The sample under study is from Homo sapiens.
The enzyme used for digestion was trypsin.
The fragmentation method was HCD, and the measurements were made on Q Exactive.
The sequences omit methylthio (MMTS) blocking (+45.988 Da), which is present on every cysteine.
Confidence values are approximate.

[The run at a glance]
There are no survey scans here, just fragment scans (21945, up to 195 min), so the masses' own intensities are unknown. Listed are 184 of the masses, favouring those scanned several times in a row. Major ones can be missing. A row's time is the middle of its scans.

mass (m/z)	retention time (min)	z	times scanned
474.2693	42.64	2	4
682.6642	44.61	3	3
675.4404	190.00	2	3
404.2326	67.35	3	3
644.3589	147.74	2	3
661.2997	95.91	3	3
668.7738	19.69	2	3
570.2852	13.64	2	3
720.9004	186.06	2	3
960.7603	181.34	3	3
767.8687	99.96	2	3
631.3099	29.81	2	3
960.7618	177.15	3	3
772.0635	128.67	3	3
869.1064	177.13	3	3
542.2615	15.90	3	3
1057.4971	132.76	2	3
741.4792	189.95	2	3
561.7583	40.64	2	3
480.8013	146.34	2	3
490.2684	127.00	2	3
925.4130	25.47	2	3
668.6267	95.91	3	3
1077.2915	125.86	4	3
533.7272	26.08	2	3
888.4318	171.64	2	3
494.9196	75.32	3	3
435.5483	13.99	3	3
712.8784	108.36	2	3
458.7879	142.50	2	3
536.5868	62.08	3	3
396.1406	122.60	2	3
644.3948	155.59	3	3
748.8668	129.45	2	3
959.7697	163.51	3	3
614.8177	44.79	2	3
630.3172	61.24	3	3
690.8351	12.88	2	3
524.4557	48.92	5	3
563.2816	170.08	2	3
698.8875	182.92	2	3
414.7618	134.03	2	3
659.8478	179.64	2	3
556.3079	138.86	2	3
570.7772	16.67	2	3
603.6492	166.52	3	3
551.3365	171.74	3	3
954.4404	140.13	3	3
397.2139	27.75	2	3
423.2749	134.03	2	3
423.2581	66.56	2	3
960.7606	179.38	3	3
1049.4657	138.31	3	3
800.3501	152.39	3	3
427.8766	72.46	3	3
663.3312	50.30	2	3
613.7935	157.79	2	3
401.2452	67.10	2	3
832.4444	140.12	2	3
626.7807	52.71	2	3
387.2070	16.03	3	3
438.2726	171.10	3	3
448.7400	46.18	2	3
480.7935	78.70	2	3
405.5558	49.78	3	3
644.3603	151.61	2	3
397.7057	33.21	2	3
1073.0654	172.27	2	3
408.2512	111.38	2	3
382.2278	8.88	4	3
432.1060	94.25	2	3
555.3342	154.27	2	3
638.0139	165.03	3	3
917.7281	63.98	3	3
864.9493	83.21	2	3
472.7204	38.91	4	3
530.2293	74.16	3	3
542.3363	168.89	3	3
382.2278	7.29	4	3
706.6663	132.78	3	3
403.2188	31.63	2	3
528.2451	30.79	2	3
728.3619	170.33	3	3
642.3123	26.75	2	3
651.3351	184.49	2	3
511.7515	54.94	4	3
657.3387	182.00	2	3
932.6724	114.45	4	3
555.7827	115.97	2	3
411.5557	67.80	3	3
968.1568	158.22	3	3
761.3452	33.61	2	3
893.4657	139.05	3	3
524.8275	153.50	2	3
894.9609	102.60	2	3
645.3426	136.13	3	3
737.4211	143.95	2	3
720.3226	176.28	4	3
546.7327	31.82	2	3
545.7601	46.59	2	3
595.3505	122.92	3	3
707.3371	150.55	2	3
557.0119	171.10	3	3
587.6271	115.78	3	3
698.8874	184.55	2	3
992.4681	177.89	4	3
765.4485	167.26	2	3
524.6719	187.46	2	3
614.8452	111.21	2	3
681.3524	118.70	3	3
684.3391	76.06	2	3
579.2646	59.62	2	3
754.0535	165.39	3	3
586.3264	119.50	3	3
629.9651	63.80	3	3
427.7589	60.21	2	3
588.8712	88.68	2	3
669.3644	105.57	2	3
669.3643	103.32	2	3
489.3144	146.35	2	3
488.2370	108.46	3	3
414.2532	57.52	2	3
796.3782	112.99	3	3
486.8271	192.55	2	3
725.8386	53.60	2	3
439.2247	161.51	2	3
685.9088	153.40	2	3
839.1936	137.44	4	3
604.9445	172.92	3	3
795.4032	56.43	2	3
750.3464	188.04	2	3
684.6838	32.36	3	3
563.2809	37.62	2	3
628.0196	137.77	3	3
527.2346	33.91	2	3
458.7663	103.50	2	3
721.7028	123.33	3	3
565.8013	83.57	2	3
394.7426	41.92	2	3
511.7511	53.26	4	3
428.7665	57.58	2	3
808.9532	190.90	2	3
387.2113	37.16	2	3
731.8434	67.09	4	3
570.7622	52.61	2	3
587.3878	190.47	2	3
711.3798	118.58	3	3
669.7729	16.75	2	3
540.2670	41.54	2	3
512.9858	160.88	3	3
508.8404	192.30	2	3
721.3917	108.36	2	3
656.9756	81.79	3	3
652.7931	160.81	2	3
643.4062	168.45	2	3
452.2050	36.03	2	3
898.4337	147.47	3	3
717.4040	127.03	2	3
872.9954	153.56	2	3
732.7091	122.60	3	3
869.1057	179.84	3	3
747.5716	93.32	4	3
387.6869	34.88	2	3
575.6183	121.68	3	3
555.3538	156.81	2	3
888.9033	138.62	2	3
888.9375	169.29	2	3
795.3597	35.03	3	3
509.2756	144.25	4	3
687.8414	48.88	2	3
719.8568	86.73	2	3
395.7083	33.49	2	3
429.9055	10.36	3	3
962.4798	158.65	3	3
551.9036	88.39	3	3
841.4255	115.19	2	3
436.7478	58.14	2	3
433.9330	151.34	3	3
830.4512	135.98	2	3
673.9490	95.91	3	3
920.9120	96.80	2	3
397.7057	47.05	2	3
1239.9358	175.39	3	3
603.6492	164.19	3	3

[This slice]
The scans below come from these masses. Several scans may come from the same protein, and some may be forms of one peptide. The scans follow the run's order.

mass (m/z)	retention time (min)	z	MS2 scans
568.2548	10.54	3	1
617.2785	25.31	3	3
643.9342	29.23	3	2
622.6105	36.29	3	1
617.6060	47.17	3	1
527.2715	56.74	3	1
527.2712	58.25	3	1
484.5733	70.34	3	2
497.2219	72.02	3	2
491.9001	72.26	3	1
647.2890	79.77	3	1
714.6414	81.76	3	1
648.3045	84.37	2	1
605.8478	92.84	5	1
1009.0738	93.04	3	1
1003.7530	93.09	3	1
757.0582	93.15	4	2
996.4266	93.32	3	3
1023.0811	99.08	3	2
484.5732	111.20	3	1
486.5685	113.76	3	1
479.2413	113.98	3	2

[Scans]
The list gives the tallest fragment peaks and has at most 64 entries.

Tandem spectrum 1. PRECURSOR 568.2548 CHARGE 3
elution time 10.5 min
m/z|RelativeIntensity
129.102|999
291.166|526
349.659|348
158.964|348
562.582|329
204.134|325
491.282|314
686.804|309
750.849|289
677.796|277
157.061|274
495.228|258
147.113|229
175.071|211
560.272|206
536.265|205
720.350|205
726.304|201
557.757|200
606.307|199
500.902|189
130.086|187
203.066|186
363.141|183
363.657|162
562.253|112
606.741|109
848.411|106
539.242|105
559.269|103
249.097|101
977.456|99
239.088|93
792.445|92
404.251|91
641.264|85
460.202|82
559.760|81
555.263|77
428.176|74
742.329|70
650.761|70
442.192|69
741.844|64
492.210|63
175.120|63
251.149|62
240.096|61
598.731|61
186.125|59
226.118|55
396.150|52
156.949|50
Ranking:
#1 SDKEEHEQNDSISGK (very high)
From: PHD finger protein 3 (PHF3, Q92576)
Peaks accounted for: y1-H2O 129.102, y3 291.166, prec-NH3+++ 562.582, y2 204.134, y5 491.282, y12++ 686.804, y13++ 750.849, y12-H2O++ 677.796, y1 147.113, a2 175.071, y7 720.350, b6 726.304, y10++ 557.757, y6 606.307, y13+++ 500.902, y1-NH3 130.086, b2 203.066, b6++ 363.657, prec-H2O+++ 562.253, b10++ 606.741, y8 848.411, y14+++ 539.242, y9 977.456, y4 404.251, b4 460.202, b7++ 428.176, y13-NH3++ 742.329, b4-H2O 442.192, y13-H2O++ 741.844, b8++ 492.210, y2-H2O 186.125, internal-EEH 396.150

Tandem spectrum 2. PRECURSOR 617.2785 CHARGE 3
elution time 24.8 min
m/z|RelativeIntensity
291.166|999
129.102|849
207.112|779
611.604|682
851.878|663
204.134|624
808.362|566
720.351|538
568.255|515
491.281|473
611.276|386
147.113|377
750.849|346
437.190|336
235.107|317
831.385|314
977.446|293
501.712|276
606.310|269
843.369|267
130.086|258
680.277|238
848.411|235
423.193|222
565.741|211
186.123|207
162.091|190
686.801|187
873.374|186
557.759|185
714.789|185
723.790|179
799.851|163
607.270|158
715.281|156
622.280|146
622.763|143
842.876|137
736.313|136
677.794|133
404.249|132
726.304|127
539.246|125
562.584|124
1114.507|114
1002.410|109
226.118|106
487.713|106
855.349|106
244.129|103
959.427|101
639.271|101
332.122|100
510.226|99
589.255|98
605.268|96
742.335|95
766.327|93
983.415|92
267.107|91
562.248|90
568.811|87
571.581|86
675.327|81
Against scan 1, this peptide measures about 147.07 Da heavier. Shared peaks include scan 1's y6, y7, y8, y9, y10++, y12++, y13++ and y14+++. Shifted by that mass, divided by the ion's charge: scan 1's b4 to 607.270 (b5 here), b6 to 873.374 (b7 here), b6++ to 437.190 (b7++ here), b7++ to 501.712 (b8++ here), b8++ to 565.741 (b9++ here).
Ranking:
#1 FSDKEEHEQNDSISGK (very high)
From: PHD finger protein 3 (PHF3, Q92576)
Peaks accounted for: y3 291.166, y1-H2O 129.102, a2 207.112, prec-NH3+++ 611.604, y15++ 851.878, y2 204.134, y14++ 808.362, y7 720.351, y15+++ 568.255, y5 491.281, prec-H2O+++ 611.276, y1 147.113, y13++ 750.849, b7++ 437.190, b2 235.107, y8-NH3 831.385, y9 977.446, b8++ 501.712, y6 606.310, y1-NH3 130.086, b11++ 680.277, y8 848.411, b9++ 565.741, y2-H2O 186.123, y12++ 686.801, b7 873.374, y10++ 557.759, b12-H2O++ 714.789, b12++ 723.790, y14-NH3++ 799.851, b5 607.270, b12-NH3++ 715.281, y11++ 622.280, b10++ 622.763, y15-H2O++ 842.876, b6 736.313, y12-H2O++ 677.794, y4 404.249, y14+++ 539.246, y10 1114.507, b8 1002.410, internal-DK 244.129, b3-H2O 332.122, b5-H2O 589.255, y13-NH3++ 742.335, internal-EH 267.107

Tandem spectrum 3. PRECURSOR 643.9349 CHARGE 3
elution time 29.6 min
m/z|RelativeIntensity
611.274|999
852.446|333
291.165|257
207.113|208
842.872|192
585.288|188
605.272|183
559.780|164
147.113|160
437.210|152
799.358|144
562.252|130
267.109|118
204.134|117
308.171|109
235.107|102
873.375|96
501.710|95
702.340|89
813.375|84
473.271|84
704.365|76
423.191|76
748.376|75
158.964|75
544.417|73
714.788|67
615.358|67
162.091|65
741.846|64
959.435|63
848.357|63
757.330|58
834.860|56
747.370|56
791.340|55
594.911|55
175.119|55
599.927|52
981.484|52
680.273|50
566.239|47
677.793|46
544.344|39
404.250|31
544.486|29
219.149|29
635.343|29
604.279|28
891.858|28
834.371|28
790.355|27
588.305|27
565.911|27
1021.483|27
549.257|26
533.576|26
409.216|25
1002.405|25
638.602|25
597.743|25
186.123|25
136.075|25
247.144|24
Compared with scan 2, the neutral mass is about 79.97 Da heavier. The peaks in common include that scan's b7, b8, b8++, b11++, y1, y2, y3 and y4. Moved by the same mass, divided by the ion's charge: that scan's y10++ to 597.743, y14++ to 848.357, y15++ to 891.858, y15+++ to 594.911.
Ranking:
#1 FSDKEEHEQNDS[Phospho]ISGK (very high)
From: PHD finger protein 3 (PHF3, Q92576)
Peaks accounted for: prec-H3PO4+++ 611.274, y3 291.165, a2 207.113, y15-H3PO4++ 842.872, y1 147.113, y14-H3PO4++ 799.358, internal-EH 267.109, y2 204.134, b2 235.107, b7 873.375, b8++ 501.710, y7-H3PO4 702.340, y5-H3PO4 473.271, b12-H3PO4++ 714.788, y13-H3PO4++ 741.846, y9-H3PO4 959.435, y14++ 848.357, y15+++ 594.911, b11++ 680.273, y12-H3PO4++ 677.793, y4 404.250, y15++ 891.858, y6-H3PO4 588.305, b8 1002.405, y10++ 597.743, y2-H2O 186.123

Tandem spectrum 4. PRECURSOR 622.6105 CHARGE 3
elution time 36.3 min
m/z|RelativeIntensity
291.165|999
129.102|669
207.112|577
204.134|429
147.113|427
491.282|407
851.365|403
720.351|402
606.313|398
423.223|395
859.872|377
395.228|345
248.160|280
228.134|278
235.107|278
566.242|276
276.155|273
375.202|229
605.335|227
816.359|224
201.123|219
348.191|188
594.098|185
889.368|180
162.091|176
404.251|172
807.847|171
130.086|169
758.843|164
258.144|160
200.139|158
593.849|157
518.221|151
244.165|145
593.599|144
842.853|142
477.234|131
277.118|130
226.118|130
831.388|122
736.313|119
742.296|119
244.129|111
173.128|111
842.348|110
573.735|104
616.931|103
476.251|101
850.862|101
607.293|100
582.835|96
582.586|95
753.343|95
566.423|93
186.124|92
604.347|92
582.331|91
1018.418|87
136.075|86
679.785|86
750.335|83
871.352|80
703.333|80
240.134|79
Against scan 2, this peptide measures about 16.00 Da heavier. The peaks in common include scan 2's b6, y1, y2, y3, y4, y5, y6 and y7. Moved by the same mass, divided by the ion's charge: scan 2's b7 to 889.368, b8 to 1018.418, b9++ to 573.735, y13++ to 758.843, y14++ to 816.359.
Ranking:
#1 FSDKEEH[Oxidation]EQNDSISGK (high)
From: PHD finger protein 3 (PHF3, Q92576)
Peaks accounted for: y3 291.165, y1-H2O 129.102, a2 207.112, y2 204.134, y1 147.113, y5 491.282, y7 720.351, y6 606.313, y15++ 859.872, b2 235.107, y14++ 816.359, internal-SI 201.123, b7 889.368, y4 404.251, y14-NH3++ 807.847, y1-NH3 130.086, y13++ 758.843, internal-KE 258.144, y8-NH3 831.388, b6 736.313, internal-DK 244.129, internal-SI-CO 173.128, b9++ 573.735, prec-NH3+++ 616.931, y15-H2O++ 850.862, y2-H2O 186.124, b8 1018.418, y13-NH3++ 750.335, b7-H2O 871.352, internal-KE-H2O 240.134

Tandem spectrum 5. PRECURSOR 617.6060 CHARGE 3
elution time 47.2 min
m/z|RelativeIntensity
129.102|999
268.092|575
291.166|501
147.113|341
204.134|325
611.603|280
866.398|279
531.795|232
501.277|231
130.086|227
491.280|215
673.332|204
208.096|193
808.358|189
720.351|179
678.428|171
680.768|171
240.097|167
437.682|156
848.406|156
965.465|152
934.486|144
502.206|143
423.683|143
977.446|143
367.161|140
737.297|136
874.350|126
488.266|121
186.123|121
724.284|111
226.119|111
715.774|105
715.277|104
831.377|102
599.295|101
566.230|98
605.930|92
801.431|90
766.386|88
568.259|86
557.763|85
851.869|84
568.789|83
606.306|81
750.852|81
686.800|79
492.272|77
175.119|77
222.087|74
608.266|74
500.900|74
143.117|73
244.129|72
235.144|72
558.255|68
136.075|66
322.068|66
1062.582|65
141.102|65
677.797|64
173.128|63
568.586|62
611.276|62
Ranking: unassigned

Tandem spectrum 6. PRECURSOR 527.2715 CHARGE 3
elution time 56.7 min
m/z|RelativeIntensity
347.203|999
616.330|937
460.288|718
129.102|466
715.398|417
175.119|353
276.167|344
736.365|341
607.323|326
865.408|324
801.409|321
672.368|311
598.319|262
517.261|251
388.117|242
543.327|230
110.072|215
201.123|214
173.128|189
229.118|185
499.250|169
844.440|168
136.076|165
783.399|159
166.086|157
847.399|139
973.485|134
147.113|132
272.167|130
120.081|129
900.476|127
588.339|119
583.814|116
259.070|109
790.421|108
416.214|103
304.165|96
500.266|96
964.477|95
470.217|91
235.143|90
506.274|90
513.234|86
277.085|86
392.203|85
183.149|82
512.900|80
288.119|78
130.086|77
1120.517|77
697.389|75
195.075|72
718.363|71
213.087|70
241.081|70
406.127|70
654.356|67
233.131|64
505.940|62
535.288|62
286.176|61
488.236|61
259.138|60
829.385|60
Ranking:
#1 KTGETVVEEM[Oxidation]IATR (very high)
From: PHD finger protein 3 (PHF3, Q92576)
Peaks accounted for: y3 347.203, b6 616.330, y4 460.288, b7 715.398, y1 175.119, y2 276.167, y6 736.365, y5 607.323, y7 865.408, y7-CH4SO 801.409, y6-CH4SO 672.368, b6-H2O 598.319, b5 517.261, internal-EEM[Oxidation]-H2O 388.117, y5-CH4SO 543.327, internal-TV 201.123, internal-TV-CO 173.128, internal-VE 229.118, b5-H2O 499.250, b8 844.440, y7-H2O 847.399, b9 973.485, y5-CH4SO++ 272.167, y8-CH4SO 900.476, a6 588.339, b4 416.214, y5++ 304.165, y8 964.477, prec-CH4SO+++ iso1 506.274, internal-EM[Oxidation] 277.085, internal-TGE 288.119, b10 1120.517, b7-H2O 697.389, internal-EEM[Oxidation] 406.127, prec-CH4SO+++ 505.940, internal-IAT 286.176

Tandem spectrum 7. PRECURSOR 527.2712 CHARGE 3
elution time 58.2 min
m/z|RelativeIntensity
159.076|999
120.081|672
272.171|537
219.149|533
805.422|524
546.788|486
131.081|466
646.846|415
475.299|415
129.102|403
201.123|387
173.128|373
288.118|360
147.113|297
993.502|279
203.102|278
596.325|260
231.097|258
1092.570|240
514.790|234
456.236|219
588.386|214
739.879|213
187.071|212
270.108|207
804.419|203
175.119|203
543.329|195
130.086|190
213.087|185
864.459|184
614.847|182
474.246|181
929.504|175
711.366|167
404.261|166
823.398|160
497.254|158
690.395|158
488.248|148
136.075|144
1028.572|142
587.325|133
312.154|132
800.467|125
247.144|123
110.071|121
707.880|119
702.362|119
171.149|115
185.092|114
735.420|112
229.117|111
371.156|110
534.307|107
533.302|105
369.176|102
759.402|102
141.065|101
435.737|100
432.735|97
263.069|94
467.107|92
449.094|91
Ranking:
#1 TGETVVEEM[Oxidation]IATRK (very high)
From: PHD finger protein 3 (PHF3, Q92576)
Peaks accounted for: b2 159.076, y9++ 546.788, a2 131.081, y11++ 646.846, y4 475.299, y1-H2O 129.102, internal-TV 201.123, internal-TV-CO 173.128, b3 288.118, y1 147.113, y8 993.502, internal-ET-CO 203.102, y10++ 596.325, internal-ET 231.097, y9 1092.570, y9-CH4SO++ 514.790, y5 588.386, y13++ 739.879, internal-GE 187.071, b3-H2O 270.108, y1-NH3 130.086, internal-ET-H2O 213.087, y7 864.459, y11-CH4SO++ 614.847, y8-CH4SO 929.504, y12++ 711.366, y3 404.261, y8++ 497.254, y8-H2O++ 488.248, y9-CH4SO 1028.572, y13-CH4SO++ 707.880, y12-H2O++ 702.362, y6 735.420, internal-VE 229.117, b4-H2O 371.156, b2-H2O 141.065, y7++ 432.735

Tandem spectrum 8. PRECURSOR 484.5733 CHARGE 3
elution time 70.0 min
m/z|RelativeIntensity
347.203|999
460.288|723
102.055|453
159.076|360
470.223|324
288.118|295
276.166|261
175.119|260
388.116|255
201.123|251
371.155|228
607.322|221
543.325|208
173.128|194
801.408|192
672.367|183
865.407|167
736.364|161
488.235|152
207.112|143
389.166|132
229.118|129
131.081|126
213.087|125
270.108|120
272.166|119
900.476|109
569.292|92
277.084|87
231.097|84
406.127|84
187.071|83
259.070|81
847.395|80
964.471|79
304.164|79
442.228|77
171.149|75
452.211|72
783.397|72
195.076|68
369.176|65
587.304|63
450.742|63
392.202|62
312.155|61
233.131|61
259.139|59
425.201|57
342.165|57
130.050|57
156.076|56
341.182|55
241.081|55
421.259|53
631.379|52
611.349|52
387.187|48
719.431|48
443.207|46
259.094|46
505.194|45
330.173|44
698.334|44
Against scan 7, this peptide measures about 128.09 Da lighter. The peaks in common include scan 7's b2 and b3. Shifted by that mass: that scan's y3 to 276.166 (y2 here), y4 to 347.203 (y3 here), y5 to 460.288 (y4 here), y6 to 607.322 (y5 here), y7 to 736.364 (y6 here).
Ranking:
#1 TGETVVEEM[Oxidation]IATR (very high)
From: PHD finger protein 3 (PHF3, Q92576)
Peaks accounted for: y3 347.203, y4 460.288, immonium E 102.055, b2 159.076, b5-H2O 470.223, b3 288.118, y2 276.166, y1 175.119, internal-EEM[Oxidation]-H2O 388.116, internal-TV 201.123, b4-H2O 371.155, y5 607.322, y5-CH4SO 543.325, internal-TV-CO 173.128, y7-CH4SO 801.408, y6-CH4SO 672.367, y7 865.407, y6 736.364, b5 488.235, b4 389.166, internal-VE 229.118, a2 131.081, internal-ET-H2O 213.087, b3-H2O 270.108, y5-CH4SO++ 272.166, y8-CH4SO 900.476, b6-H2O 569.292, internal-EM[Oxidation] 277.084, internal-ET 231.097, internal-EEM[Oxidation] 406.127, internal-GE 187.071, y7-H2O 847.395, y8 964.471, y5++ 304.164, b6 587.304, y2-NH3 259.139, internal-EE-H2O 241.081, internal-GETV 387.187, internal-EE 259.094, internal-VEEM[Oxidation] 505.194, y3-NH3 330.173, b7-H2O 698.334

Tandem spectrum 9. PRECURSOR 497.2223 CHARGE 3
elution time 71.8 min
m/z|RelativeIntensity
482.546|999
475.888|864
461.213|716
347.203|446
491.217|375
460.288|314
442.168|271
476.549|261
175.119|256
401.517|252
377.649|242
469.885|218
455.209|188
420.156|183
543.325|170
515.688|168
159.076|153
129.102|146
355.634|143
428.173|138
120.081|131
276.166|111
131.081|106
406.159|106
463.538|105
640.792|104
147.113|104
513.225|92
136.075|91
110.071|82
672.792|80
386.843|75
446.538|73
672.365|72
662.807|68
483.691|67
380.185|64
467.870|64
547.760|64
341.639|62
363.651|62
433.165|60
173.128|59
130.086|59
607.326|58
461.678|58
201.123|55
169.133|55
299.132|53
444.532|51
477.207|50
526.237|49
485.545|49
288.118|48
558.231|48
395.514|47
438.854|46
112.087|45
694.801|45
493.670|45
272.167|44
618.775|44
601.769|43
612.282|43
Relative to scan 8, the neutral mass is about 37.95 Da heavier. Recurring here: that scan's b2, b3, y1, y2, y3, y4 and y5.
Ranking:
#1 TGETVVEEM[Oxidation]IATR with a calcium ion in place of two protons (+37.947 Da) (unlocalised) (high)
From: PHD finger protein 3 (PHF3, Q92576)
Peaks accounted for: prec-CH4SO+++ 475.888, y3 347.203, prec-H2O+++ 491.217, y4 460.288, y1 175.119, y10+++ 401.517, y5-CH4SO 543.325, b2 159.076, y2 276.166, a2 131.081, y12+++ 463.538, y6-CH4SO 672.365, y12-CH4SO++ 662.807, y5 607.326, y11+++ 444.532, b3 288.118, immonium R-NH3 112.087, y12++ 694.801, y10++ 601.769

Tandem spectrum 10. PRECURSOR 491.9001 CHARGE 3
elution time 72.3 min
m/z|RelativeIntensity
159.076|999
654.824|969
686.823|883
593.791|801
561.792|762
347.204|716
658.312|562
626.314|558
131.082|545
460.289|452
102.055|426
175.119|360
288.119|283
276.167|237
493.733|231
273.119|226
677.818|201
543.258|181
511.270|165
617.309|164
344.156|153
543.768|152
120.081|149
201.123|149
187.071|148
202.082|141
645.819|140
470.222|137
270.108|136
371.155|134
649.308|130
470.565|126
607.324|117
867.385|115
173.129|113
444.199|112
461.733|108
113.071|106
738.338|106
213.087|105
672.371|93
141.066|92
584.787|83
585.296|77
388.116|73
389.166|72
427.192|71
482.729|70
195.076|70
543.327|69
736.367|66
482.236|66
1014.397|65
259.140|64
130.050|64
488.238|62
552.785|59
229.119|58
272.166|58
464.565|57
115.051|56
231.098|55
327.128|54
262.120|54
Against scan 8, this peptide measures about 21.98 Da heavier. The peaks in common include scan 8's b4, b5, y1, y2, y3, y4, y5 and y6.
Ranking:
#1 TGETVVEEM[Oxidation]IATR with a sodium ion in place of a proton (+21.982 Da); the site is not settled (high)
From: PHD finger protein 3 (PHF3, Q92576)
Peaks accounted for: b2 159.076, y12-CH4SO++ 654.824, y12++ 686.823, y10++ 593.791, y10-CH4SO++ 561.792, y3 347.204, y11++ 658.312, y11-CH4SO++ 626.314, a2 131.082, y4 460.289, immonium E 102.055, y1 175.119, b3 288.119, y2 276.167, y8++ 493.733, y12-H2O++ 677.818, internal-TV 201.123, internal-GE 187.071, b5-H2O 470.222, b3-H2O 270.108, b4-H2O 371.155, y11-H2O++ 649.308, prec-CH4SO+++ 470.565, y5 607.324, internal-TV-CO 173.129, y7++ 444.199, y8-CH4SO++ 461.733, internal-ET-H2O 213.087, y6-CH4SO 672.371, b2-H2O 141.066, y10-H2O++ 584.787, b4 389.166, y5-CH4SO 543.327, y6 736.367, y2-NH3 259.140, b5 488.238, internal-ET 231.098

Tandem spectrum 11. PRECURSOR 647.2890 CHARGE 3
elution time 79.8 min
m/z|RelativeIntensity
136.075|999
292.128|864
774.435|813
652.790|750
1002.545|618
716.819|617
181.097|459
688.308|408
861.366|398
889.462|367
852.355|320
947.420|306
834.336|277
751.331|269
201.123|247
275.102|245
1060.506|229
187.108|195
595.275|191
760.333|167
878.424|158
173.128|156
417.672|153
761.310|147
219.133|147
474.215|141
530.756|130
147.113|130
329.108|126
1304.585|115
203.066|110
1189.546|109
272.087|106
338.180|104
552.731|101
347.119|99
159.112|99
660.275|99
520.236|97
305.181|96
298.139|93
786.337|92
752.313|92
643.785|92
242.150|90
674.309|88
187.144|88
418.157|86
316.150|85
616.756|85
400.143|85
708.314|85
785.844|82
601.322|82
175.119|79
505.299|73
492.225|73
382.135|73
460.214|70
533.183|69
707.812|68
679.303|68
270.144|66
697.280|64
Ranking:
#1 LSHEDDHILEDAGSSDIS (very high)
From: PHD finger protein 3 (PHF3, Q92576)
Peaks accounted for: b11++ 652.790, b13++ 716.819, b12++ 688.308, b16++ 861.366, b16-H2O++ 852.355, b8 947.420, b7 834.336, b14-H2O++ 751.331, b2 201.123, b9 1060.506, b10++ 595.275, b14++ 760.333, a2 173.128, b7++ 417.672, y2 219.133, b8++ 474.215, b9++ 530.756, internal-SD 203.066, b10 1189.546, b3 338.180, internal-GSSD 347.119, b11-H2O++ 643.785, y3-H2O 316.150, b13-H2O++ iso1 708.314, internal-HED 382.135, b13-H2O++ 707.812, b12-H2O++ 679.303, b6 697.280

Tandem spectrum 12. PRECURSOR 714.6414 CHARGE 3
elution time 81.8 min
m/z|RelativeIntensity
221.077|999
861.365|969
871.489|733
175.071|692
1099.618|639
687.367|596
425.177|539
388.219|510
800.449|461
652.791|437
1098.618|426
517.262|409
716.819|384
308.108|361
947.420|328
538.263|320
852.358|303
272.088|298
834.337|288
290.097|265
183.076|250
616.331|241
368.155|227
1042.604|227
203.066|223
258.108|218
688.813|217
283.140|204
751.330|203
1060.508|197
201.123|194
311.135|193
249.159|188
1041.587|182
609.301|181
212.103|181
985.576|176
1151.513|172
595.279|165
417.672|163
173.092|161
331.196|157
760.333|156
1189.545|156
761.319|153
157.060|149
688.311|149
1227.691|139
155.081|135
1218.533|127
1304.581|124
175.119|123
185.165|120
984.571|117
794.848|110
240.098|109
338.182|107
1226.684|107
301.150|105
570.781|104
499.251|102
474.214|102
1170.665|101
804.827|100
Against scan 11, the neutral mass is about 202.06 Da heavier. The peaks in common include that scan's b9, b10, b10++, b11++, b12++, b13++, b14++ and b16++.
Ranking:
#1 LSHEDDHILEDAGSSDISSD (very high)
From: PHD finger protein 3 (PHF3, Q92576)
Peaks accounted for: y2 221.077, b16++ 861.365, b11++ 652.791, b13++ 716.819, y3 308.108, b8 947.420, b16-H2O++ 852.358, b7 834.337, y3-H2O 290.097, y2-H2O 203.066, b12++ iso1 688.813, b14-H2O++ 751.330, b9 1060.508, b2 201.123, b10++ 595.279, b7++ 417.672, b14++ 760.333, b10 1189.545, b12++ 688.311, b11 1304.581, b15-H2O++ 794.848, b3 338.182, b8++ 474.214

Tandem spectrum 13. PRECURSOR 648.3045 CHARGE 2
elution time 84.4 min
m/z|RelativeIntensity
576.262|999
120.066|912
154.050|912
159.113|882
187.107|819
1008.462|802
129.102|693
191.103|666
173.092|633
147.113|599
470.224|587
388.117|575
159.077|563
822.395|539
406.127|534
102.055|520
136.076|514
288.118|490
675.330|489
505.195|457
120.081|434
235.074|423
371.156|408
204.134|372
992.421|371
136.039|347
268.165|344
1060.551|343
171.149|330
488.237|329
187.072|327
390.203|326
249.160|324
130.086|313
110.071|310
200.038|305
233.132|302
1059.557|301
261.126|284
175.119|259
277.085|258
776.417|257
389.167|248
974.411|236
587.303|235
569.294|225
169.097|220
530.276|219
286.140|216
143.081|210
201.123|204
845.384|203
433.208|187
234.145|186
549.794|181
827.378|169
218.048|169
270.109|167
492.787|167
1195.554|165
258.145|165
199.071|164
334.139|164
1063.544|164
Relative to scan 8, the neutral mass is about 156.10 Da lighter. The peaks in common include that scan's b2, b3, b4, b5 and b6. Shifted by that mass: scan 8's y2 to 120.066 (y1 here), y3 to 191.103 (y2 here).
Ranking:
#1 TGETVVEEM[Oxidation]IAT (very high)
From: PHD finger protein 3 (PHF3, Q92576)
Peaks accounted for: y1 120.066, y2 191.103, y2-H2O 173.092, b5-H2O 470.224, internal-EEM[Oxidation]-H2O 388.117, b2 159.077, internal-EEM[Oxidation] 406.127, y1-H2O 102.055, b3 288.118, internal-VEEM[Oxidation] 505.195, b4-H2O 371.156, b9 992.421, b5 488.237, b4 389.167, b9-H2O 974.411, b6 587.303, b6-H2O 569.294, b8 845.384, y4-H2O 433.208, b8-H2O 827.378, b3-H2O 270.109

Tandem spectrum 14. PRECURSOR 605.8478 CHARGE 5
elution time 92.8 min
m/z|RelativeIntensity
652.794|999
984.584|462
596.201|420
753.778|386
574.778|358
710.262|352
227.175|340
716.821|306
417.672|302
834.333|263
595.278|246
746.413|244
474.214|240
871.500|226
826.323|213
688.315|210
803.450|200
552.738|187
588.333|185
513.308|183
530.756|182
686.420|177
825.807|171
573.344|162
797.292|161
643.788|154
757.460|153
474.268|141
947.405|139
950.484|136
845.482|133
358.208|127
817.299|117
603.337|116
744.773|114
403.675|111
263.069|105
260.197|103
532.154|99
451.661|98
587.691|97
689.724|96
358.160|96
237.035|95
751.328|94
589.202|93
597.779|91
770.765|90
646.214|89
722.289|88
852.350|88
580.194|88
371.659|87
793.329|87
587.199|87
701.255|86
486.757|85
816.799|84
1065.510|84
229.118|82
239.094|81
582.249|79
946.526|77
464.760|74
Relative to scan 12, the neutral mass is about 883.30 Da heavier. The peaks in common include that scan's b7, b7++, b8, b8++, b10++, b11++, b12++ and b13++.
Ranking:
#1 LSHEDDHILEDAGSSDISSDAACTNPNK, carrying a calcium ion in place of two protons (+37.947 Da) at an undetermined site (high)
From: PHD finger protein 3 (PHF3, Q92576)
Peaks accounted for: b11++ 652.794, y11++ 596.201, y14++ 753.778, y13++ 710.262, internal-IL 227.175, b13++ 716.821, b7++ 417.672, b7 834.333, b10++ 595.278, b8++ 474.214, b12++ 688.315, b9++ 530.756, y16++ 825.807, y15++ 797.292, b11-H2O++ 643.788, b8 947.405, y3 358.208, y16-NH3++ 817.299, y14-H2O++ 744.773, y11-NH3++ 587.691, internal-LED 358.160, b14-H2O++ 751.328, y6 722.289, b16-H2O++ 852.350, y7 793.329, y11-H2O++ 587.199, y13-H2O++ 701.255, y16-H2O++ 816.799, internal-DI 229.118, b5 582.249

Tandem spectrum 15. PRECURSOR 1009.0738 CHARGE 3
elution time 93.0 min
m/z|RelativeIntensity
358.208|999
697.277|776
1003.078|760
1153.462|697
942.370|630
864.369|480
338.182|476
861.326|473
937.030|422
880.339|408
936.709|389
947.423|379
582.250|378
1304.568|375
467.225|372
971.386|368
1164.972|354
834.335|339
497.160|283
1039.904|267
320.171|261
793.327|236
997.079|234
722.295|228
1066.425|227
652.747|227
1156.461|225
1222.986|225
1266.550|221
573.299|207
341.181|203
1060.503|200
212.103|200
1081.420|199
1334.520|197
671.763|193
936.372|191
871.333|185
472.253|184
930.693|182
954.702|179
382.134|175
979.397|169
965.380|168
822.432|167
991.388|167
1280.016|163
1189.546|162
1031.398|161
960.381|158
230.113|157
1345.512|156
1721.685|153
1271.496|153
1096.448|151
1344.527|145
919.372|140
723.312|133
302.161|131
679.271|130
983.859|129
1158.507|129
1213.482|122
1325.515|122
The same neutral mass as scan 14, in a different charge state and at about the same time. A modification may sit on another residue here, which would move the fragments between the two sites. Recurring here: scan 14's b5, b7, b8, y3, y6 and y7.
Ranking:
#1 LSHEDDHILEDAGSSDISSDAACTNPNK and a calcium ion in place of two protons (+37.947 Da), position not fixed by the fragments (high)
From: PHD finger protein 3 (PHF3, Q92576)
Peaks accounted for: y3 358.208, b6 697.277, prec-H2O+++ 1003.078, y11 1153.462, y26+++ 942.370, y8 864.369, b3 338.182, b16++ 880.339, b8 947.423, b5 582.250, b4 467.225, b18-H2O++ 971.386, y22++ 1164.972, b7 834.335, internal-HEDD 497.160, y20++ 1039.904, b3-H2O 320.171, y7 793.327, y6 722.295, y10 1066.425, y22-NH3++ 1156.461, y12 1266.550, y5 573.299, y3-NH3 341.181, b9 1060.503, internal-NP 212.103, b20++ 1081.420, b25++ 1334.520, b11++ 671.763, b16-H2O++ 871.333, y4 472.253, internal-HED 382.134, y9 979.397, b10 1189.546, y20-NH3++ 1031.398, y24-NH3++ 1271.496, y21++ 1096.448, y25++ 1344.527, b6-H2O 679.271, y23-H2O++ 1213.482, b25-H2O++ 1325.515

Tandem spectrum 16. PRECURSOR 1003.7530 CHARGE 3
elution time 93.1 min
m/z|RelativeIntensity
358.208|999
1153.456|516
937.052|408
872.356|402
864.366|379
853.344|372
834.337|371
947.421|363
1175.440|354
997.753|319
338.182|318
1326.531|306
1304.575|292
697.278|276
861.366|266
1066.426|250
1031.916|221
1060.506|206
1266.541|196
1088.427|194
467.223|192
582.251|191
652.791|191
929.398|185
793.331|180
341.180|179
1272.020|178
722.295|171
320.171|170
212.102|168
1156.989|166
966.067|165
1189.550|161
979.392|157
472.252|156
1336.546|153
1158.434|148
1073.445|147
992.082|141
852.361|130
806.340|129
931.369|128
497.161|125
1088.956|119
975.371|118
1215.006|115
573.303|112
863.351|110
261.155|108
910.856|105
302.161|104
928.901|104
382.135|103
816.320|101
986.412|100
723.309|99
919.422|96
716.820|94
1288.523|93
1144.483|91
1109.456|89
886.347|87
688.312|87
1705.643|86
Ranking: not identified

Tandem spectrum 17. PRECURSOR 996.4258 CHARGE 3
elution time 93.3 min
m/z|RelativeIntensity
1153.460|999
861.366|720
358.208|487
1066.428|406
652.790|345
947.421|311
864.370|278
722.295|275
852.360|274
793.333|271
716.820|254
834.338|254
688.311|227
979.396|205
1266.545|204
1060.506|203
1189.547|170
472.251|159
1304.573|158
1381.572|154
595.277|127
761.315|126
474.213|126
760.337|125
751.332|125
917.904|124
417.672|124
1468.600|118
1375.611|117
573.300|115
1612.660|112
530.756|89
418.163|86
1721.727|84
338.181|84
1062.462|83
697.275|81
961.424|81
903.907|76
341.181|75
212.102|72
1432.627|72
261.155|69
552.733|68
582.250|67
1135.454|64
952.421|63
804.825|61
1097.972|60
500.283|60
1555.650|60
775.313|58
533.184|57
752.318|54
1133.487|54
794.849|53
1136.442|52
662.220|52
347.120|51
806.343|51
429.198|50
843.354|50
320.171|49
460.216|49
Relative to scan 15, the neutral mass is about 37.94 Da lighter. Shared peaks include scan 15's y5, y6, y7, y8, y9, y10, y11 and y12. Shifted by that mass, divided by the ion's charge: scan 15's b11++ to 652.790, b16++ to 861.366, b20++ to 1062.462.
Ranking:
#1 LSHEDDHILEDAGSSDISSDAACTNPNK (very high)
From: PHD finger protein 3 (PHF3, Q92576)
Peaks accounted for: y11 1153.460, b16++ 861.366, y3 358.208, y10 1066.428, b11++ 652.790, b8 947.421, y8 864.370, y6 722.295, b16-H2O++ 852.360, y7 793.333, b13++ 716.820, b7 834.338, b12++ 688.311, y9 979.396, y12 1266.545, b9 1060.506, b10 1189.547, y4 472.251, b11 1304.573, y13 1381.572, b10++ 595.277, b8++ 474.213, b14++ 760.337, b14-H2O++ 751.332, b17++ 917.904, b7++ 417.672, y14 1468.600, b12 1375.611, y5 573.300, y16 1612.660, b9++ 530.756, b16 1721.727, b3 338.181, b20++ 1062.462, b6 697.275, b18++ 961.424, y3-NH3 341.181, internal-NP 212.102, b13 1432.627, y2 261.155, b5 582.250, y11-H2O 1135.454, b18-H2O++ 952.421, b21++ 1097.972, b22++ 1133.487, b15-H2O++ 794.849, y11-NH3 1136.442, internal-GSSD 347.120, a7 806.343, internal-LEDA 429.198, b3-H2O 320.171

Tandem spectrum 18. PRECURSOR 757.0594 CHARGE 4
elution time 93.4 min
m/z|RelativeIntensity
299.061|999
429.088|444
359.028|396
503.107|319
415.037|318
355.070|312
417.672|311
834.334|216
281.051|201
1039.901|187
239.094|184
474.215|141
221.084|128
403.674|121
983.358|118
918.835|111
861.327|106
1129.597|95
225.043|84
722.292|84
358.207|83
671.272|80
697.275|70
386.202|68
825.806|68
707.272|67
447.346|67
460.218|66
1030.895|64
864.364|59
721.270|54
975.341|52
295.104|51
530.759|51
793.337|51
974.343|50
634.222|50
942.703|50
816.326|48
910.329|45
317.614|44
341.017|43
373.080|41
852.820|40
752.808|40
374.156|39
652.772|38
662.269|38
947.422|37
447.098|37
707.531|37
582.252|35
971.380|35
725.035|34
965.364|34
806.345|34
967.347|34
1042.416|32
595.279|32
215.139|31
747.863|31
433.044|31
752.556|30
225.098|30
Ranking:
#1 LSHEDDHILEDAGSSDISSDAACTNPNK plus a potassium ion in place of a proton (+37.956 Da), site not determined (low)
From: PHD finger protein 3 (PHF3, Q92576), if the peptide is right
Peaks accounted for: b7++ 417.672, b7 834.334, y20++ 1039.901, b8++ 474.215, y19++ 983.358, y18++ 918.835, y17++ 861.327, y6 722.292, y3 358.207, b6 697.275, y16++ 825.806, y20-H2O++ 1030.895, y8 864.364, b9++ 530.759, y7 793.337, y19-H2O++ 974.343, b7-H2O 816.326, y18-NH3++ 910.329, y17-NH3++ 852.820, prec-NH3++++ 752.808, b8 947.422, b5 582.252, y27+++ 971.380, a7 806.345, b10++ 595.279, prec-H2O++++ 752.556

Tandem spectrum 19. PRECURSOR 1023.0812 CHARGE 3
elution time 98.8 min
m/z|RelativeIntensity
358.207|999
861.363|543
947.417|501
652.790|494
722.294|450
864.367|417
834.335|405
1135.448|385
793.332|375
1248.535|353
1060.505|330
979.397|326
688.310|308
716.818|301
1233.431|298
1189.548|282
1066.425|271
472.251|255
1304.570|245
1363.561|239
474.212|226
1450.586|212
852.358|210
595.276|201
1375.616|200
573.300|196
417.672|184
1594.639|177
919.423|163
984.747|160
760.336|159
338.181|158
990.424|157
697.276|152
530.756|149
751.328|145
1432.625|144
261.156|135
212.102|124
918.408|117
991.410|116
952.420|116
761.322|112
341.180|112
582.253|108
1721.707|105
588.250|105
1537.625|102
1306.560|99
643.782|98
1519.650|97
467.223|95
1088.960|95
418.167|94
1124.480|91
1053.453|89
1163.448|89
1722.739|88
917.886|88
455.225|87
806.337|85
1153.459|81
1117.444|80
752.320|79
Compared with scan 17, this peptide measures about 79.97 Da heavier. Recurring here: scan 17's y3, y4, y5, y6, y7, y8, y9 and y10. Shifted by that mass: that scan's y11 to 1233.431.
Ranking:
#1 LSHEDDHILEDAGSSDIS[Phospho]SDAACTNPNK (high)
From: PHD finger protein 3 (PHF3, Q92576)
Peaks accounted for: y3 358.207, b16++ 861.363, b8 947.417, b11++ 652.790, y6 722.294, y8 864.367, b7 834.335, y11-H3PO4 1135.448, y7 793.332, y12-H3PO4 1248.535, b9 1060.505, y9 979.397, b12++ 688.310, b13++ 716.818, y11 1233.431, b10 1189.548, y10 1066.425, y4 472.251, b11 1304.570, y13-H3PO4 1363.561, b8++ 474.212, y14-H3PO4 1450.586, b16-H2O++ 852.358, b10++ 595.276, b12 1375.616, y5 573.300, b7++ 417.672, y16-H3PO4 1594.639, a8 919.423, b14++ 760.336, b3 338.181, prec-H3PO4+++ 990.424, b6 697.276, b9++ 530.756, b14-H2O++ 751.328, b13 1432.625, y2 261.156, internal-NP 212.102, b18-H3PO4++ 952.420, y3-NH3 341.180, b5 582.253, b16 1721.707, y15-H3PO4 1537.625, b11-H2O++ 643.782, b14 1519.650, b4 467.223, b21-H3PO4++ 1088.960, b22-H3PO4++ 1124.480, b20-H3PO4++ 1053.453, y4-NH3 455.225, a7 806.337, y21++ 1117.444

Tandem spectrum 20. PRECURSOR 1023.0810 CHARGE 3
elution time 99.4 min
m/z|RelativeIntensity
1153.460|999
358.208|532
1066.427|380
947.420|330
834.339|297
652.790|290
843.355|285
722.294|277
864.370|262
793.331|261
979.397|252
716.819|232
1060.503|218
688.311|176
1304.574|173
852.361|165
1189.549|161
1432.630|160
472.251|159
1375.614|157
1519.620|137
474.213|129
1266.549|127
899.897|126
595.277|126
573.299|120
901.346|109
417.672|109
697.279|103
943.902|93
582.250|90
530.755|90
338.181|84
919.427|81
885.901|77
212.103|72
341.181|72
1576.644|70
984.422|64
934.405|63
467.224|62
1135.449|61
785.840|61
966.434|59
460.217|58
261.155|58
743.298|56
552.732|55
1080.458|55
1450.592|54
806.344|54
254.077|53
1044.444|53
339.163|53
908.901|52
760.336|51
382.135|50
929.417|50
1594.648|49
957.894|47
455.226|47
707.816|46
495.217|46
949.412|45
Same precursor as scan 19. A modification may sit on another residue here, which would move the fragments between the two sites. Recurring here: that scan's y3, y4, y5, y6, y7, y8, y9 and y10.
Ranking:
#1 LSHEDDHILEDAGSS[Phospho]DISSDAACTNPNK (high)
#2 LSHEDDHILEDAGS[Phospho]SDISSDAACTNPNK (very low)
The doubt is over which residue is modified.
From: PHD finger protein 3 (PHF3, Q92576)
Peaks accounted for under the best match: y11 1153.460, y3 358.208, y10 1066.427, b8 947.420, b7 834.339, b11++ 652.790, y6 722.294, y8 864.370, y7 793.331, y9 979.397, b13++ 716.819, b9 1060.503, b12++ 688.311, b11 1304.574, b16-H3PO4++ 852.361, b10 1189.549, b13 1432.630, y4 472.251, b12 1375.614, b8++ 474.213, y12 1266.549, b10++ 595.277, y5 573.299, b16++ 901.346, b7++ 417.672, b6 697.279, b5 582.250, b9++ 530.755, b3 338.181, a8 919.427, internal-NP 212.103, y3-NH3 341.181, b4 467.224, y11-H2O 1135.449, y2 261.155, y14-H3PO4 1450.592, a7 806.344, b17-H3PO4++ 908.901, b14++ 760.336, internal-HED 382.135, b8-H2O 929.417, y16-H3PO4 1594.648, b17++ 957.894, y4-NH3 455.226, b13-H2O++ 707.816

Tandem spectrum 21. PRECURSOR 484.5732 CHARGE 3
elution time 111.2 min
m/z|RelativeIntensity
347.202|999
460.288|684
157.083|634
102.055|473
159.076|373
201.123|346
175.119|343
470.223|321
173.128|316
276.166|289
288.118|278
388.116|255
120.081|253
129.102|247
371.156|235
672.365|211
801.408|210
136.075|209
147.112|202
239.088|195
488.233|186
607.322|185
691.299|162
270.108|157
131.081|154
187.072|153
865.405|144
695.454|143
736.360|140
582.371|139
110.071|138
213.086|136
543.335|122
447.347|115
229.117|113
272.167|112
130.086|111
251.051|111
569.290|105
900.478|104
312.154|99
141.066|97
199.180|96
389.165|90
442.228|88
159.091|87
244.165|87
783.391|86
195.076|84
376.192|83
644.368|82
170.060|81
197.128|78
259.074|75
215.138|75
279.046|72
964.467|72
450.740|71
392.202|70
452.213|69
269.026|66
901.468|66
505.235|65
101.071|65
The same precursor as scan 8, but 41 min later. Shared peaks include that scan's y1, y2, y3, y4, y5, y6, y7 and y8.
Ranking:
#1 TGETVVEEM[Oxidation]IATR (very high)
From: PHD finger protein 3 (PHF3, Q92576)
Peaks accounted for: y3 347.202, y4 460.288, immonium E 102.055, b2 159.076, internal-TV 201.123, y1 175.119, b5-H2O 470.223, internal-TV-CO 173.128, y2 276.166, b3 288.118, b4-H2O 371.156, y6-CH4SO 672.365, y7-CH4SO 801.408, b5 488.233, y5 607.322, b3-H2O 270.108, a2 131.081, internal-GE 187.072, y7 865.405, y6 736.360, internal-VE 229.117, b6-H2O 569.290, y8-CH4SO 900.478, b2-H2O 141.066, b4 389.165, y8 964.467

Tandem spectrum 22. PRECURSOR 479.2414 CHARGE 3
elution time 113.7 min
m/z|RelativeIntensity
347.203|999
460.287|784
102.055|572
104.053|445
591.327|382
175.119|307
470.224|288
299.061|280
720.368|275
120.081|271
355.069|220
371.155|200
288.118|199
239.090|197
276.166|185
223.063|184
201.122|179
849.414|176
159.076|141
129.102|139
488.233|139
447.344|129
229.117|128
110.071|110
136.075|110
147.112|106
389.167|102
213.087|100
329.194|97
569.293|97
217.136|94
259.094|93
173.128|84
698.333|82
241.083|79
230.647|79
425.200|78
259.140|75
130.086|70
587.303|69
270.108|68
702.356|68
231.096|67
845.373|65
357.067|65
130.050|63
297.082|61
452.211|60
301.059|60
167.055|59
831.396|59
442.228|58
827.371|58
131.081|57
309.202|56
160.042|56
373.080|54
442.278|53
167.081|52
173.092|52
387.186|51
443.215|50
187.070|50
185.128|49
Compared with scan 21, the neutral mass is about 16.00 Da lighter. The peaks in common include scan 21's b2, b3, b4, b5, y1, y2, y3 and y4. Shifted by that mass: scan 21's y5 to 591.327, y6 to 720.368, y7 to 849.414.
Ranking:
#1 TGETVVEEMIATR (very high)
From: PHD finger protein 3 (PHF3, Q92576)
Peaks accounted for: y3 347.203, y4 460.287, immonium E 102.055, immonium M 104.053, y5 591.327, y1 175.119, b5-H2O 470.224, y6 720.368, b4-H2O 371.155, b3 288.118, y2 276.166, internal-TV 201.122, y7 849.414, b2 159.076, b5 488.233, internal-VE 229.117, b4 389.167, internal-ET-H2O 213.087, y3-H2O 329.194, b6-H2O 569.293, internal-EE 259.094, internal-TV-CO 173.128, b7-H2O 698.333, internal-EE-H2O 241.083, y4++ 230.647, y2-NH3 259.140, b6 587.303, b3-H2O 270.108, y6-H2O 702.356, internal-ET 231.096, y7-H2O 831.396, b8-H2O 827.371, a2 131.081, y4-H2O 442.278, internal-AT 173.092, internal-GETV 387.186, internal-GE 187.070, internal-IA 185.128

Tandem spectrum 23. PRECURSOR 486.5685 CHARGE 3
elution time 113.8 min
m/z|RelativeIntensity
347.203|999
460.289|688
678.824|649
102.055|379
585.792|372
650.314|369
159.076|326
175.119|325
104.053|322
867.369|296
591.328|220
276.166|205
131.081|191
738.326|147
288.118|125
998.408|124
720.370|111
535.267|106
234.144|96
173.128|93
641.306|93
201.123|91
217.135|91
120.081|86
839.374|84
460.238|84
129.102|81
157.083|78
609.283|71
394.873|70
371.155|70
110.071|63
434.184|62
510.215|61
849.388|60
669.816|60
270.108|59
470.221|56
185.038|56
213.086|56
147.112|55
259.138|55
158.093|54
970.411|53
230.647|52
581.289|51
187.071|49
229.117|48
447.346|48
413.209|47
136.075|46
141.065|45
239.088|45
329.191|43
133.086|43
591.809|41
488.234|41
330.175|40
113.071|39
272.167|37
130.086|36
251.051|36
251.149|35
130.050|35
Compared with scan 10, this peptide measures about 15.99 Da lighter. Shared peaks include that scan's b2, b3, b5, y1, y2, y3 and y4. Moved by the same mass, divided by the ion's charge: that scan's y5 to 591.328, y6 to 720.370, y10++ to 585.792, y11++ to 650.314, y12++ to 678.824.
Ranking:
#1 TGETVVEEMIATR with a sodium ion in place of a proton (+21.982 Da) (unlocalised) (high)
From: PHD finger protein 3 (PHF3, Q92576)
Peaks accounted for: y3 347.203, y4 460.289, y12++ 678.824, immonium E 102.055, y10++ 585.792, y11++ 650.314, b2 159.076, y1 175.119, immonium M 104.053, b8 867.369, y5 591.328, y2 276.166, a2 131.081, b7 738.326, b3 288.118, b9 998.408, y6 720.370, y9++ 535.267, internal-TV-CO 173.128, y11-H2O++ 641.306, internal-TV 201.123, a8 839.374, a5 460.238, b4-H2O 371.155, y12-H2O++ 669.816, b3-H2O 270.108, b5-H2O 470.221, y2-NH3 259.138, y1-NH3 158.093, a9 970.411, y4++ 230.647, internal-GE 187.071, b2-H2O 141.065, y3-H2O 329.191, b5 488.234, y3-NH3 330.175

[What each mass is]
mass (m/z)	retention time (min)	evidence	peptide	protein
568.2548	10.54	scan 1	SDKEEHEQNDSISGK	PHF3
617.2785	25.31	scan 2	FSDKEEHEQNDSISGK	PHF3
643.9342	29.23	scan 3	FSDKEEHEQNDS[Phospho]ISGK	PHF3
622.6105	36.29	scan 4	FSDKEEH[Oxidation]EQNDSISGK	PHF3
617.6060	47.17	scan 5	unlabelled	-
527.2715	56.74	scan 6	KTGETVVEEM[Oxidation]IATR	PHF3
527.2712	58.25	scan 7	TGETVVEEM[Oxidation]IATRK	PHF3
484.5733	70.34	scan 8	TGETVVEEM[Oxidation]IATR	PHF3
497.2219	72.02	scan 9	TGETVVEEM[Oxidation]IATR plus a calcium ion in place of two protons (+37.947 Da), site not determined	PHF3
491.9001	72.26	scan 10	TGETVVEEM[Oxidation]IATR, carrying a sodium ion in place of a proton (+21.982 Da) at an undetermined site	PHF3
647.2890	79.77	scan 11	LSHEDDHILEDAGSSDIS	PHF3
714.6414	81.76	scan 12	LSHEDDHILEDAGSSDISSD	PHF3
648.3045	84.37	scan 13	TGETVVEEM[Oxidation]IAT	PHF3
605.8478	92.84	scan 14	LSHEDDHILEDAGSSDISSDAACTNPNK + a calcium ion in place of two protons (+37.947 Da) (site open)	PHF3
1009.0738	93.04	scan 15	LSHEDDHILEDAGSSDISSDAACTNPNK with a calcium ion in place of two protons (+37.947 Da); the site is not settled	PHF3
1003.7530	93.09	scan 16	unlabelled	-
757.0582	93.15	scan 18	LSHEDDHILEDAGSSDISSDAACTNPNK, carrying a potassium ion in place of a proton (+37.956 Da) at an undetermined site (only a guess)	PHF3, if the peptide is right
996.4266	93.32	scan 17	LSHEDDHILEDAGSSDISSDAACTNPNK	PHF3
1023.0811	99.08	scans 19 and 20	LSHEDDHILEDAGSSDIS[Phospho]SDAACTNPNK	PHF3
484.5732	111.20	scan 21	TGETVVEEM[Oxidation]IATR	PHF3
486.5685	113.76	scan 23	TGETVVEEMIATR plus a sodium ion in place of a proton (+21.982 Da), site not determined	PHF3
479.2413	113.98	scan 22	TGETVVEEMIATR	PHF3

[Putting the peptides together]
- Scans 1, 2, 3, 4, 6, 7, 8, 9, 10, 11, 12, 13, 14, 15, 17, 19, 20, 21, 22 and 23: 9 peptides of PHD finger protein 3 (PHF3, Q92576). These scans cover residues 288-317 and 328-355 of its 2039 residues. Scan 18 may belong here too.